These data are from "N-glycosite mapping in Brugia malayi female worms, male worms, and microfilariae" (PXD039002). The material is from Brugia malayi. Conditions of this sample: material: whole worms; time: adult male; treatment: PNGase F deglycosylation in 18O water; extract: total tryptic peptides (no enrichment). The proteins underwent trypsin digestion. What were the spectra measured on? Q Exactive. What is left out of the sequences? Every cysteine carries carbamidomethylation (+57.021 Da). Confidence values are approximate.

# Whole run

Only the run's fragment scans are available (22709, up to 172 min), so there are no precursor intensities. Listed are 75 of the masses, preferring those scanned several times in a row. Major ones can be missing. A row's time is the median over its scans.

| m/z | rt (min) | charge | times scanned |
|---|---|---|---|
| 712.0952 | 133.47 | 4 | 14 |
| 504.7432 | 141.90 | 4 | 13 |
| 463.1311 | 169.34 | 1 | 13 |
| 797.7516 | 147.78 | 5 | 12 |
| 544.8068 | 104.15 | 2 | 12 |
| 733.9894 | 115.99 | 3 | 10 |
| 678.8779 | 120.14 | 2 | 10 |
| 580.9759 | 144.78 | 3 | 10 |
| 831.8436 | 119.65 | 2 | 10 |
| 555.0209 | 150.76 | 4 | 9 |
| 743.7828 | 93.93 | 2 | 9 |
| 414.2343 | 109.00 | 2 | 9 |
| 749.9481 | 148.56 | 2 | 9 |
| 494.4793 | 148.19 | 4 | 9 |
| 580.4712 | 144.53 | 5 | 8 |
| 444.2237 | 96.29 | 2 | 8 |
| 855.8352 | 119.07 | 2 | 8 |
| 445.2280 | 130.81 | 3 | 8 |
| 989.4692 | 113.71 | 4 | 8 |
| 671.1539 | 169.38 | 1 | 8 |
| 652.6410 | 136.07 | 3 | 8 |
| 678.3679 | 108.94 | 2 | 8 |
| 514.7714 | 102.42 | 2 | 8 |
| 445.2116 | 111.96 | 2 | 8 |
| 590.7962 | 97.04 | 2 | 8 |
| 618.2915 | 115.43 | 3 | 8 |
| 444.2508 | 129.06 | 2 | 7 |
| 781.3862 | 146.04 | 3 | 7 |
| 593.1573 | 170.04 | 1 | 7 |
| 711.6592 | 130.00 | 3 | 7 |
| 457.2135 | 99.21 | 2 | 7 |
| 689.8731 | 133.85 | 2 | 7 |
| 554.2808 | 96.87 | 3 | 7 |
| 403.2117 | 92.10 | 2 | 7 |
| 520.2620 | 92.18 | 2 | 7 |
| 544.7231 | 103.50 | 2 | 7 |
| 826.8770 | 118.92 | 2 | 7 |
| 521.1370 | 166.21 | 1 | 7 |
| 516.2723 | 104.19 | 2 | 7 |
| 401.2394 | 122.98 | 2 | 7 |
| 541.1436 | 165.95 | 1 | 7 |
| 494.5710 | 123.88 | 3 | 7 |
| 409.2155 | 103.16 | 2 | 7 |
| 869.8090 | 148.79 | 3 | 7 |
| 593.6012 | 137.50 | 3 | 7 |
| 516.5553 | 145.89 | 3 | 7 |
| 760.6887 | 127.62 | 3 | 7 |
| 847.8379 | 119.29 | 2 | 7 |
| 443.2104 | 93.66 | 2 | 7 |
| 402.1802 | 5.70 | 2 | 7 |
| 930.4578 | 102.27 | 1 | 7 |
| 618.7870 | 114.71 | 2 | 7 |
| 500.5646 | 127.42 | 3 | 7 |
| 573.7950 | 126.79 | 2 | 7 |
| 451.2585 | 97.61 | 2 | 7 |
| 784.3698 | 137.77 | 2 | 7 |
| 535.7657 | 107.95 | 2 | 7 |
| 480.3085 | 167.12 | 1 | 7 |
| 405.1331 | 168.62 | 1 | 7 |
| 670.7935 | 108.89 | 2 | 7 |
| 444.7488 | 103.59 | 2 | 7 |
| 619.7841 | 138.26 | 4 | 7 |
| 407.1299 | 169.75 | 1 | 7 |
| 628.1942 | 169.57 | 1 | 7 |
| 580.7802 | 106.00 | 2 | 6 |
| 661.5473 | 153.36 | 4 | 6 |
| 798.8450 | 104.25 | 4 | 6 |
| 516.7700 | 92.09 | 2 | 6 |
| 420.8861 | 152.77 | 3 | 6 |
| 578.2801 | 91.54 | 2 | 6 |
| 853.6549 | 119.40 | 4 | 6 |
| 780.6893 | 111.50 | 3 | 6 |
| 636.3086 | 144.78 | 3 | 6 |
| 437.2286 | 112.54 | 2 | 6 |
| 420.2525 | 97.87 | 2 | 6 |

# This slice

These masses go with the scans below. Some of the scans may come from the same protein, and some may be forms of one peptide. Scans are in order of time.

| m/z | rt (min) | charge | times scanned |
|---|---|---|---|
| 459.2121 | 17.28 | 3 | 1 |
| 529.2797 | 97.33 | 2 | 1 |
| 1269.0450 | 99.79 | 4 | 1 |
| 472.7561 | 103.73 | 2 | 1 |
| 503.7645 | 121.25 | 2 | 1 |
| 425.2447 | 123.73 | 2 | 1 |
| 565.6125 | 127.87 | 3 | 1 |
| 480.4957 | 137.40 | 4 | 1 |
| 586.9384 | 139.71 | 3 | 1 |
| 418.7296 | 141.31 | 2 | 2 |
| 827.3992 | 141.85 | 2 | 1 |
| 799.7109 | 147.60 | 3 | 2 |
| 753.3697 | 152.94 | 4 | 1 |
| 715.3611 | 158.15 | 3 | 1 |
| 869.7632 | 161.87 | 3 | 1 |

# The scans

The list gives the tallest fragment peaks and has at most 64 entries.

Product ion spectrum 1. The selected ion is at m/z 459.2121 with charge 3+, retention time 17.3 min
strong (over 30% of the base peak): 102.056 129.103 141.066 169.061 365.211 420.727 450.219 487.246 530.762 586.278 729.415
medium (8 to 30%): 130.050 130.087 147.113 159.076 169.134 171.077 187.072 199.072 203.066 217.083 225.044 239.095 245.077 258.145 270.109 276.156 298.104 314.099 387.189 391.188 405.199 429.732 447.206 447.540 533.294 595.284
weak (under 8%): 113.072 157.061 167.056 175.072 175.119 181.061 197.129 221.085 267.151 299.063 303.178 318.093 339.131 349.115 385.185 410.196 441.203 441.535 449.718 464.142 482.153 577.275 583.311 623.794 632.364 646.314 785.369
Annotated peaks: 147.113 is y1 | 276.156 is y2 | 405.199 is y3 | 533.294 is y4 | 267.151 is y4^2 | 632.364 is y5 | 729.415 is y6 | 365.211 is y6^2 | 429.732 is y7^2 | 487.246 is y8^2 | 530.762 is y9^2 | 595.284 is y10^2 | 623.794 is y11^2 | 187.072 is b2 | 129.103 is y1-18 | 130.087 is y1-17 | 258.145 is y2-18 | 387.189 is y3-18 | 420.727 is y7-18^2 | 586.278 is y10-18^2 | 169.061 is b2-18 | 298.104 is b3-18 | 102.056 is a1 | 159.076 is a2 | 169.134 is internal-PV-28 | 175.072 is internal-SD-28 | 197.129 is internal-PV | 199.072 is internal-ES-18 | 203.066 is internal-SD | 217.083 is internal-ES | 245.077 is internal-DE | 583.311 is internal-PVKEE
Call: EGESDEPVKEEK
ID confidence: 99%
Next best: none in contention

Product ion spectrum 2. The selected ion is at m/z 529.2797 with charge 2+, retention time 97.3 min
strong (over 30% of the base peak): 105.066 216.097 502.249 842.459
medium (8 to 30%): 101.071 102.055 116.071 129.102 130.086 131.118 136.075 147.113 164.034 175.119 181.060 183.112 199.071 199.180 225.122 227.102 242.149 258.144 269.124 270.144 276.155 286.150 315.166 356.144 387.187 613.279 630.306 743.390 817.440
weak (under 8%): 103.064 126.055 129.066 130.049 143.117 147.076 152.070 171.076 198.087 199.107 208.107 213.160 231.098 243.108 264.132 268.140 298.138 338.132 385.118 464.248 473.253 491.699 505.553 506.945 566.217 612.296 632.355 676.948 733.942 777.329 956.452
Annotated peaks: 147.113 is y1 | 276.155 is y2 | 502.249 is y4 | 630.306 is y5 | 743.390 is y6 | 842.459 is y7 | 216.097 is b2 | 315.166 is b3 | 129.102 is y1-18 | 130.086 is y1-17 | 258.144 is y2-18 | 387.187 is y3-18 | 612.296 is y5-18 | 613.279 is y5-17 | 198.087 is b2-18 | 199.071 is b2-17 | 298.138 is b3-17 | 199.107 is internal-PE-28 | 213.160 is internal-VL | 227.102 is internal-PE | 242.149 is internal-LQ | 338.132 is internal-PEE-18 | 356.144 is internal-PEE | 101.071 is imm. Q | 102.055 is imm. E
Call: SQVLQPEEK
ID confidence: 99%
Next best: none in contention

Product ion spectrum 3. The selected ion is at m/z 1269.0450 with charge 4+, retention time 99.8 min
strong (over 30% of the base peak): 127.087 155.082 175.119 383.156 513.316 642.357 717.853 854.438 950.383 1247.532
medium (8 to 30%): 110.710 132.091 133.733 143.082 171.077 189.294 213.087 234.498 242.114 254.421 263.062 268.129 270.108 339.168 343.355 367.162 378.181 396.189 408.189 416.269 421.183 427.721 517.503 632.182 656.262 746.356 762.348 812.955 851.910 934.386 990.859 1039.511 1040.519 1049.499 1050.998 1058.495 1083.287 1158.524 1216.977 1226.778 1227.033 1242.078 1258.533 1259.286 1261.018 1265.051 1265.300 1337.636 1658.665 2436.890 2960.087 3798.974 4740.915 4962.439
Annotated peaks: nothing assigned
Call: none found

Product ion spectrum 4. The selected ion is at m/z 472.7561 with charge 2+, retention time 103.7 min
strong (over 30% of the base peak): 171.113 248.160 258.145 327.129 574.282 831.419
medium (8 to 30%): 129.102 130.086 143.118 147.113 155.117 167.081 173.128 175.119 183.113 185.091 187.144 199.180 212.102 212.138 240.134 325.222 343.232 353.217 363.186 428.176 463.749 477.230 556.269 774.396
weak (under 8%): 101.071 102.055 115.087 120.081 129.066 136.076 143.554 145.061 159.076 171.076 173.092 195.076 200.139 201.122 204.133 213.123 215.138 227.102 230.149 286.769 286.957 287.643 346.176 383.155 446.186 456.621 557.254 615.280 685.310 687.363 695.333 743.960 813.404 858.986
Annotated peaks: 147.113 is y1 | 248.160 is y2 | 363.186 is y3 | 477.230 is y4 | 574.282 is y5 | 287.643 is y5^2 | 687.363 is y6 | 774.396 is y7 | 831.419 is y8 | 171.113 is b2 | 258.145 is b3 | 129.102 is y1-18 | 130.086 is y1-17 | 556.269 is y5-18 | 557.254 is y5-17 | 813.404 is y8-18 | 240.134 is b3-18 | 353.217 is b4-18 | 143.118 is a2 | 230.149 is a3 | 463.749 is precursor-18^2 | 145.061 is internal-GS | 173.128 is internal-SL-28 | 183.113 is internal-SL-18 | 201.122 is internal-SL | 212.102 is internal-PN | 327.129 is internal-PND | 428.176 is internal-PNDT
Call: LGSLPNDTK
ID confidence: 99%
Next best: none in contention

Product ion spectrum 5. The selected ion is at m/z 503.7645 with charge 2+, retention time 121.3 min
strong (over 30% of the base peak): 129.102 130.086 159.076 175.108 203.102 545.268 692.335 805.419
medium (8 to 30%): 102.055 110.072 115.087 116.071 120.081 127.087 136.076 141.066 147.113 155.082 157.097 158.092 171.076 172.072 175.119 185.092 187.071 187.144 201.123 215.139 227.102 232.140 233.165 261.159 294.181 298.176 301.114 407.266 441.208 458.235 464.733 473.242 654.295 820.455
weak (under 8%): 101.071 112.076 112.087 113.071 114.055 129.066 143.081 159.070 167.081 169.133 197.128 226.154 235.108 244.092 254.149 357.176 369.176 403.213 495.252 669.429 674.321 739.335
Annotated peaks: 147.113 is y1 | 294.181 is y2 | 407.266 is y3 | 820.455 is y7 | 187.071 is b2 | 244.092 is b3 | 129.102 is y1-18 | 130.086 is y1-17 | 159.076 is a2 | 495.252 is precursor-17^2 | 301.114 is internal-GNE | 357.176 is internal-NEI | 102.055 is imm. E | 120.081 is imm. F
Call: DAGNEIIFK
ID confidence: 99%
Next best: none in contention

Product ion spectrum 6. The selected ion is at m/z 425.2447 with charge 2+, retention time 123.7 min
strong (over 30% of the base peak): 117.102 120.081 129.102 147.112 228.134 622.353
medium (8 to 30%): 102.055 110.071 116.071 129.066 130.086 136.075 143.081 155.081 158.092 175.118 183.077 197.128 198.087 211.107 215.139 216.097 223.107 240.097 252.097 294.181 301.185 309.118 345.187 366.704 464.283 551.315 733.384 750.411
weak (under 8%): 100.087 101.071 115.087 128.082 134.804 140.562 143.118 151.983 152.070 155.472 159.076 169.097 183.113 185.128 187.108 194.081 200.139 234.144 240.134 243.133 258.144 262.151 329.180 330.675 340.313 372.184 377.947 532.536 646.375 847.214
Annotated peaks: 147.112 is y1 | 294.181 is y2 | 464.283 is y4 | 551.315 is y5 | 622.353 is y6 | 750.411 is y7 | 228.134 is b2 | 129.102 is y1-18 | 130.086 is y1-17 | 733.384 is y7-17 | 366.704 is y7-18^2 | 211.107 is b2-17 | 200.139 is a2 | 198.087 is internal-ASG-18 | 216.097 is internal-ASG | 240.134 is internal-SGL-18 | 258.144 is internal-SGL | 329.180 is internal-ASGL | 101.071 is imm. Q | 120.081 is imm. F
Call: VQASGLFK
ID confidence: 99%
Next best: none in contention

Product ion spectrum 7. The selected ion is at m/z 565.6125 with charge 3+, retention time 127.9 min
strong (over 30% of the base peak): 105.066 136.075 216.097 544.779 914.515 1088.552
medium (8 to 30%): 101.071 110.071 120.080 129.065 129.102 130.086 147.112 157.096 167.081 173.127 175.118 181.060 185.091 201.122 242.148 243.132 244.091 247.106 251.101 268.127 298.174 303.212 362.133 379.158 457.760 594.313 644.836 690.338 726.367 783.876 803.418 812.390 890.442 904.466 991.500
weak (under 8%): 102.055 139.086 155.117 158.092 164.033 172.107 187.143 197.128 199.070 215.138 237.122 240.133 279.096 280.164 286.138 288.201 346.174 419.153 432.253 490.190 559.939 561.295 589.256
Annotated peaks: 175.118 is y1 | 303.212 is y2 | 432.253 is y3 | 561.295 is y4 | 690.338 is y5 | 803.418 is y6 | 904.466 is y7 | 991.500 is y8 | 1088.552 is y9 | 544.779 is y9^2 | 594.313 is y10^2 | 644.836 is y11^2 | 726.367 is y12^2 | 783.876 is y13^2 | 812.390 is y14^2 | 129.065 is b2 | 244.091 is b3 | 158.092 is y1-17 | 490.190 is b5-18 | 589.256 is b6-18 | 101.071 is a2 | 216.097 is a3 | 157.096 is internal-PS-28 | 167.081 is internal-PS-18 | 173.127 is internal-TV-28 | 185.091 is internal-PS | 187.143 is internal-TI-28 | 197.128 is internal-VP | 201.122 is internal-TV | 215.138 is internal-TI | 243.132 is internal-IE | 251.101 is internal-DY-28 | 268.127 is internal-PST-18 | 279.096 is internal-DY | 280.164 is internal-TVP-18 | 286.138 is internal-PST | 298.174 is internal-TVP | 102.055 is imm. E | 136.075 is imm. Y
Call: AGDYTVPSTIEEEKR
ID confidence: 99%
Next best: none in contention

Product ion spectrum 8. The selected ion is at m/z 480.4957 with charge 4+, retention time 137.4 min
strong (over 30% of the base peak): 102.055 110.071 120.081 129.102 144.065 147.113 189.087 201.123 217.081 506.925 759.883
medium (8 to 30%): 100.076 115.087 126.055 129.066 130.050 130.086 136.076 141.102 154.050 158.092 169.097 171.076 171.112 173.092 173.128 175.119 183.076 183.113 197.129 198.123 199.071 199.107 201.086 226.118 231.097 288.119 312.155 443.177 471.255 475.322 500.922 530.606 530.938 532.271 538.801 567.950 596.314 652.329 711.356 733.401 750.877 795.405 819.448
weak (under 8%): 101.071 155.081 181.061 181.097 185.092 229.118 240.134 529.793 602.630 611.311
Annotated peaks: 147.113 is y1 | 475.322 is y4 | 819.448 is y7 | 538.801 is y9^2 | 596.314 is y10^2 | 711.356 is y12^2 | 759.883 is y13^2 | 506.925 is y13^3 | 795.405 is y14^2 | 530.606 is y14^3 | 602.630 is y16^3 | 201.123 is b2 | 129.102 is y1-18 | 130.086 is y1-17 | 529.793 is y9-18^2 | 652.329 is y11-17^2 | 750.877 is y13-18^2 | 183.113 is b2-18 | 312.155 is b3-18 | 173.128 is a2 | 288.119 is internal-SEA | 443.177 is internal-PTED | 102.055 is imm. E | 530.938 is y14^3 isotope
Call: LSEAPTEDEKNTESLKK
ID confidence: 99%
Next best: none in contention

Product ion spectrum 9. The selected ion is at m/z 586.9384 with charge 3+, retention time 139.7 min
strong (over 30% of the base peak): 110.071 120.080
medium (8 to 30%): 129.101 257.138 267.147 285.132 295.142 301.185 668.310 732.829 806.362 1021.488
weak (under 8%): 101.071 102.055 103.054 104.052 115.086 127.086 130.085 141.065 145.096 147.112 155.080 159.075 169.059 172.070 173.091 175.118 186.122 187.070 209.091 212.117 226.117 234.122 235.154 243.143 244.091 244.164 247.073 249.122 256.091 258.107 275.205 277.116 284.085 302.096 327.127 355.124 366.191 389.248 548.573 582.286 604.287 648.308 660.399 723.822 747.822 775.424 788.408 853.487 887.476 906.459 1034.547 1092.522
Annotated peaks: 147.112 is y1 | 275.205 is y2 | 389.248 is y3 | 660.399 is y6 | 775.424 is y7 | 906.459 is y8 | 1021.488 is y9 | 1092.522 is y10 | 582.286 is y11^2 | 668.310 is y13^2 | 732.829 is y14^2 | 806.362 is y15^2 | 295.142 is b2 | 129.101 is y1-18 | 130.085 is y1-17 | 723.822 is y14-18^2 | 267.147 is a2 | 141.065 is internal-SA-18 | 159.075 is internal-SA | 169.059 is internal-EG-18 | 187.070 is internal-EG | 243.143 is internal-NK | 244.091 is internal-GDA | 247.073 is internal-DM | 249.122 is internal-FE-28 | 258.107 is internal-DAA | 277.116 is internal-FE | 284.085 is internal-EGD-18 | 302.096 is internal-EGD | 102.055 is imm. E | 104.052 is imm. M | 120.080 is imm. F
Call: FFEGDAADMDSALNKK
ID confidence: 99%
Next best: none in contention

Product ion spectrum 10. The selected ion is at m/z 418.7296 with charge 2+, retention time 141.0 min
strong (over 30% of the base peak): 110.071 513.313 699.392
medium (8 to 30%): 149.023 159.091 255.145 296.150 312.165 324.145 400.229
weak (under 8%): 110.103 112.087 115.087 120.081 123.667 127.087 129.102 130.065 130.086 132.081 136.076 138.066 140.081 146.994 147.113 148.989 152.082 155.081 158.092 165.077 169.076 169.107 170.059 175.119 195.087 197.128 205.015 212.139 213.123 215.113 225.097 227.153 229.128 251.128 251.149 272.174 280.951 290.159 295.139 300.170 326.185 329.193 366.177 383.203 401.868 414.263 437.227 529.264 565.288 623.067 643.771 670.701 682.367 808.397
Annotated peaks: 175.119 is y1 | 272.174 is y2 | 329.193 is y3 | 400.229 is y4 | 513.313 is y5 | 699.392 is y6 | 324.145 is b2 | 437.227 is b3 | 565.288 is b5 | 158.092 is y1-17 | 255.145 is y2-17 | 312.165 is y3-17 | 383.203 is y4-17 | 682.367 is y6-17 | 296.150 is a2 | 127.087 is internal-GP-28 | 155.081 is internal-GP | 300.170 is internal-WI | 110.071 is imm. H | 112.087 is imm. R-17 | 159.091 is imm. W
Call: HWIAGPR
ID confidence: 99%
Next best: none in contention

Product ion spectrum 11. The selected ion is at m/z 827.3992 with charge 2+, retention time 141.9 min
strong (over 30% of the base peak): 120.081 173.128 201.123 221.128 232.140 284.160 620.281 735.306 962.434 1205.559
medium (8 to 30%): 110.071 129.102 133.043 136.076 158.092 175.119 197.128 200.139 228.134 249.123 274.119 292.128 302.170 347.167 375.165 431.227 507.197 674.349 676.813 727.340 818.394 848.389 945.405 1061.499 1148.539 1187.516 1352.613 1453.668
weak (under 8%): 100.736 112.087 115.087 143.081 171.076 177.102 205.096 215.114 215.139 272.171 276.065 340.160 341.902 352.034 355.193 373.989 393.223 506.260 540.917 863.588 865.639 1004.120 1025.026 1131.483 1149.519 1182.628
Annotated peaks: 175.119 is y1 | 232.140 is y2 | 347.167 is y3 | 507.197 is y4 | 620.281 is y5 | 735.306 is y6 | 848.389 is y7 | 962.434 is y8 | 1061.499 is y9 | 1148.539 is y10 | 1205.559 is y11 | 1352.613 is y12 | 676.813 is y12^2 | 1453.668 is y13 | 727.340 is y13^2 | 201.123 is b2 | 302.170 is b3 | 506.260 is b5 | 158.092 is y1-17 | 215.114 is y2-17 | 945.405 is y8-17 | 284.160 is b3-18 | 431.227 is b4-18 | 674.349 is b7-18 | 173.128 is a2 | 818.394 is precursor-18^2 | 177.102 is internal-FG-28 | 197.128 is internal-LT-18 | 200.139 is internal-NL-28 | 205.096 is internal-FG | 215.139 is internal-LT | 221.128 is internal-TF-28 | 228.134 is internal-NL | 249.123 is internal-TF | 274.119 is internal-LC | 276.065 is internal-CD | 292.128 is internal-FGS | 112.087 is imm. R-17 | 120.081 is imm. F | 133.043 is imm. C(cam)
Call: SLTFGSVNLDLCDGR
ID confidence: 99%
Next best: none in contention

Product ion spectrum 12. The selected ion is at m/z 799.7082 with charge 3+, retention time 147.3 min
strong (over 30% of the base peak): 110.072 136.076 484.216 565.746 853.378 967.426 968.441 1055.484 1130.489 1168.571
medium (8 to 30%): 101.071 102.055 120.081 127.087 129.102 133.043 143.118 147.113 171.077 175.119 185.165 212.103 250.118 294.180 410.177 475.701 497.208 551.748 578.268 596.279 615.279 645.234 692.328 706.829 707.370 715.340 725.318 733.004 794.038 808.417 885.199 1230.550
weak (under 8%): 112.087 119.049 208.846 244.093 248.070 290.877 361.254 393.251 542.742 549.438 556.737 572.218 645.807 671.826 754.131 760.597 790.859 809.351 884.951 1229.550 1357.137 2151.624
Annotated peaks: 147.113 is y1 | 294.180 is y2 | 393.251 is y3 | 707.370 is y6 | 808.417 is y7 | 968.441 is y8 | 1055.484 is y9 | 1168.571 is y10 | 410.177 is b4 | 497.208 is b5 | 596.279 is b6 | 725.318 is b7 | 853.378 is b8 | 967.426 is b9 | 484.216 is b9^2 | 1130.489 is b10 | 565.746 is b10^2 | 1229.550 is b11 | 615.279 is b11^2 | 671.826 is b12^2 | 715.340 is b13^2 | 129.102 is y1-18 | 578.268 is b6-18 | 475.701 is b9-17^2 | 556.737 is b10-18^2 | 706.829 is b13-17^2 | 794.038 is precursor-17^3 | 244.093 is internal-NE | 248.070 is internal-SC | 101.071 is imm. Q | 102.055 is imm. E | 110.072 is imm. H | 120.081 is imm. F | 133.043 is imm. C(cam) | 136.076 is imm. Y | 1230.550 is b11 isotope
Call: NGTHSVEQNYVLSCTANEVFK
ID confidence: 99%
Next best: none in contention

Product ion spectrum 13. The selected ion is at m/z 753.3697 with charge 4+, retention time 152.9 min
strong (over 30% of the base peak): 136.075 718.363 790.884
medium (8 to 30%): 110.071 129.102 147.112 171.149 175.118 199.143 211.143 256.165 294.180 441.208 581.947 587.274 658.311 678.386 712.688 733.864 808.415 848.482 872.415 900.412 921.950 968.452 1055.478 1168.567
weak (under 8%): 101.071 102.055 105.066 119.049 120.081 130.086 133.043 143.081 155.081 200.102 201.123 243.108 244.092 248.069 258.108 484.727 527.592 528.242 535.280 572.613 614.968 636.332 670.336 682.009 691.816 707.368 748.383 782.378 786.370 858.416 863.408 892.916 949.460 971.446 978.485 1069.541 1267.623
Compared with scan 12, the neutral mass is about 613.35 Da heavier. Shared peaks include scan 12's y1, y2, y6, y7, y8, y9 and y10. Moved by the same mass, divided by the ion's charge: that scan's b9^2 to 790.884 (b15^2 here), b10^2 to 872.415 (b16^2 here), b11^2 to 921.950 (b17^2 here), b12^2 to 978.485 (b18^2 here).
Annotated peaks: 147.112 is y1 | 294.180 is y2 | 636.332 is y5 | 707.368 is y6 | 808.415 is y7 | 968.452 is y8 | 484.727 is y8^2 | 1055.478 is y9 | 528.242 is y9^2 | 1168.567 is y10 | 1267.623 is y11 | 199.143 is b2 | 733.864 is b14^2 | 790.884 is b15^2 | 527.592 is b15^3 | 872.415 is b16^2 | 581.947 is b16^3 | 921.950 is b17^2 | 614.968 is b17^3 | 978.485 is b18^2 | 129.102 is y1-18 | 130.086 is y1-17 | 892.916 is y15-17^2 | 782.378 is b15-17^2 | 863.408 is b16-18^2 | 171.149 is a2 | 201.123 is internal-LS | 243.108 is internal-QN | 244.092 is internal-NE | 248.069 is internal-SC | 258.108 is internal-EQ | 101.071 is imm. Q | 102.055 is imm. E | 110.071 is imm. H | 120.081 is imm. F | 133.043 is imm. C(cam) | 136.075 is imm. Y
Call: VVATNKN(+0.98)GTHSVEQNYVLSCTANEVFK
ID confidence: 65%
Next best: VVATN(+0.98)KNGTHSVEQNYVLSCTANEVFK (prob. 10%); something else (prob. 25%)
Positional isomers that this scan does not fully resolve.

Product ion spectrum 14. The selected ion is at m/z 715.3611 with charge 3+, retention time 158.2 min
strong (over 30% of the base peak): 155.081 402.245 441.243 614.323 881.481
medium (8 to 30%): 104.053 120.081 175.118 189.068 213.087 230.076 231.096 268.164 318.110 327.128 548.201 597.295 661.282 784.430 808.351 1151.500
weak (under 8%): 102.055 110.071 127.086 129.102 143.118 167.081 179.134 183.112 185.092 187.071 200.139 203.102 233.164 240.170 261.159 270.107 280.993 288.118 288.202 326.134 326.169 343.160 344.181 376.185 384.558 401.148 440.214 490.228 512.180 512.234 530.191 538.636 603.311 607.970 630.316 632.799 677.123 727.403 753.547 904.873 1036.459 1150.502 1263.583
Annotated peaks: 175.118 is y1 | 288.202 is y2 | 402.245 is y3 | 614.323 is y5 | 727.403 is y6 | 784.430 is y7 | 881.481 is y8 | 441.243 is y8^2 | 189.068 is b2 | 318.110 is b3 | 548.201 is b5 | 661.282 is b6 | 808.351 is b7 | 1036.459 is b9 | 1150.502 is b10 | 1263.583 is b11 | 597.295 is y5-17 | 603.311 is y11-18^2 | 401.148 is b4-18 | 530.191 is b5-18 | 127.086 is internal-PG-28 | 155.081 is internal-PG | 185.092 is internal-PD-28 | 187.071 is internal-GE | 203.102 is internal-ET-28 | 213.087 is internal-PD | 230.076 is internal-DN | 231.096 is internal-ET | 233.164 is internal-IF-28 | 261.159 is internal-IF | 268.164 is internal-LPG | 270.107 is internal-GET-18 | 288.118 is internal-GET | 326.169 is internal-LPD | 327.128 is internal-PDN | 343.160 is internal-IDN | 344.181 is internal-TEI | 376.185 is internal-FID | 440.214 is internal-DNLP | 490.228 is internal-FIDN | 102.055 is imm. E | 104.053 is imm. M | 120.081 is imm. F | 1151.500 is b10 isotope
Call: MGETEIFIDNLPGLPDNIR
ID confidence: 99%
Next best: none in contention

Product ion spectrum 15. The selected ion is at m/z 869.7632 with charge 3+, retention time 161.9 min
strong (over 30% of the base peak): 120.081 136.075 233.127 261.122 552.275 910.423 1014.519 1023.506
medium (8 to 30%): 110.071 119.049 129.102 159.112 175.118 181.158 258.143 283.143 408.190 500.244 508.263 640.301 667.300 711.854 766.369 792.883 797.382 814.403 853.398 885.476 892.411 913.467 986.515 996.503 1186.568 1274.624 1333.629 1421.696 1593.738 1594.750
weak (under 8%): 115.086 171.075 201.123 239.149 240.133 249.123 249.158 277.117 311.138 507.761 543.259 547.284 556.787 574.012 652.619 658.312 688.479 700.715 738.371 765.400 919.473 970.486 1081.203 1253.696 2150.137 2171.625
Annotated peaks: 175.118 is y1 | 552.275 is y4 | 667.300 is y5 | 766.369 is y6 | 853.398 is y7 | 910.423 is y8 | 1023.506 is y9 | 1186.568 is y10 | 1333.629 is y11 | 1593.738 is y13 | 797.382 is y13^2 | 500.244 is b4 | 658.312 is b6 | 814.403 is b8 | 913.467 is b9 | 1014.519 is b10 | 507.761 is b10^2 | 1274.624 is b12 | 1421.696 is b13 | 792.883 is b14^2 | 892.411 is y8-18 | 239.149 is b2-17 | 120.081 is b2-17^2 | 640.301 is b6-18 | 996.503 is b10-18 | 547.284 is b11-18^2 | 885.476 is a9 | 986.515 is a10 | 201.123 is internal-VT | 233.127 is internal-PY-28 | 240.133 is internal-ASV-18 | 249.123 is internal-TF | 258.143 is internal-ASV | 261.122 is internal-PY | 277.117 is internal-FE | 283.143 is internal-YF-28 | 311.138 is internal-YF | 408.190 is internal-PYF | 136.075 is imm. Y | 508.263 is b10^2 isotope | 1594.750 is y13 isotope
Call: VREDASVGVTPYFYIGSVDTFER
ID confidence: 99%
Next best: none in contention

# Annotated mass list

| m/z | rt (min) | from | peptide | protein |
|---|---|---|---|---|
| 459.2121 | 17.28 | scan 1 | EGESDEPVKEEK | Bm10410 (A0A0K0IN56) |
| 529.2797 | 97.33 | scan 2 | SQVLQPEEK | bma-spg-7 |
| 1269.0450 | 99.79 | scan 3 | unknown | - |
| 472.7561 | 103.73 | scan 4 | LGSLPNDTK | hydroxyacylglutathione hydrolase (A0A0H5SB73) |
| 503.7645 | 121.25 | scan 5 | DAGNEIIFK | bma-spg-7 |
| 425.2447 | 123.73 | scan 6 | VQASGLFK | Bm9218 (A0A0K0JYI2) |
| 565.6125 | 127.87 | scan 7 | AGDYTVPSTIEEEKR | hydroxyacylglutathione hydrolase (A0A0H5SB73) |
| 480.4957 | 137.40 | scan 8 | LSEAPTEDEKNTESLKK | Bm10410 (A0A0K0IN56) |
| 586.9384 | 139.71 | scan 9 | FFEGDAADMDSALNKK | hydroxyacylglutathione hydrolase (A0A0H5SB73) |
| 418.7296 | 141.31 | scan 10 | HWIAGPR | Strictosidine synthase family protein (A0A4E9G1A5) |
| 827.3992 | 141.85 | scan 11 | SLTFGSVNLDLCDGR | Strictosidine synthase family protein (A0A4E9G1A5) |
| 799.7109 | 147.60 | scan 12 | NGTHSVEQNYVLSCTANEVFK | Bma-oig-2 |
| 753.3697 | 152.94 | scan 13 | VVATNKN(+0.98)GTHSVEQNYVLSCTANEVFK (uncertain) | Bma-oig-2, if the peptide is right |
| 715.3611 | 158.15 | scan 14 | MGETEIFIDNLPGLPDNIR | Strictosidine synthase family protein (A0A4E9G1A5) |
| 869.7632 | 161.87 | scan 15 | VREDASVGVTPYFYIGSVDTFER | bma-spg-7 |

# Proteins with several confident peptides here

- Scans 1 and 8: 2 peptides of Bm10410 (Bm10410, A0A0K0IN56). These scans cover residues 201-229 of its 300 residues.
- Scans 2, 5 and 15: 3 peptides of BMA-SPG-7, isoform d (bma-spg-7, A0A0I9NBH9). These scans cover residues 213-235, 561-569 and 586-594 of its 828 residues.
- Scans 4, 7 and 9: 3 peptides of hydroxyacylglutathione hydrolase (Bm6299, A0A0H5SB73). These scans cover residues 163-187 and 225-239 of its 277 residues.
- Scans 10, 11 and 14: 3 peptides of Strictosidine synthase family protein (Bm10670, A0A4E9G1A5). These scans cover residues 94-108 and 249-274 of its 387 residues.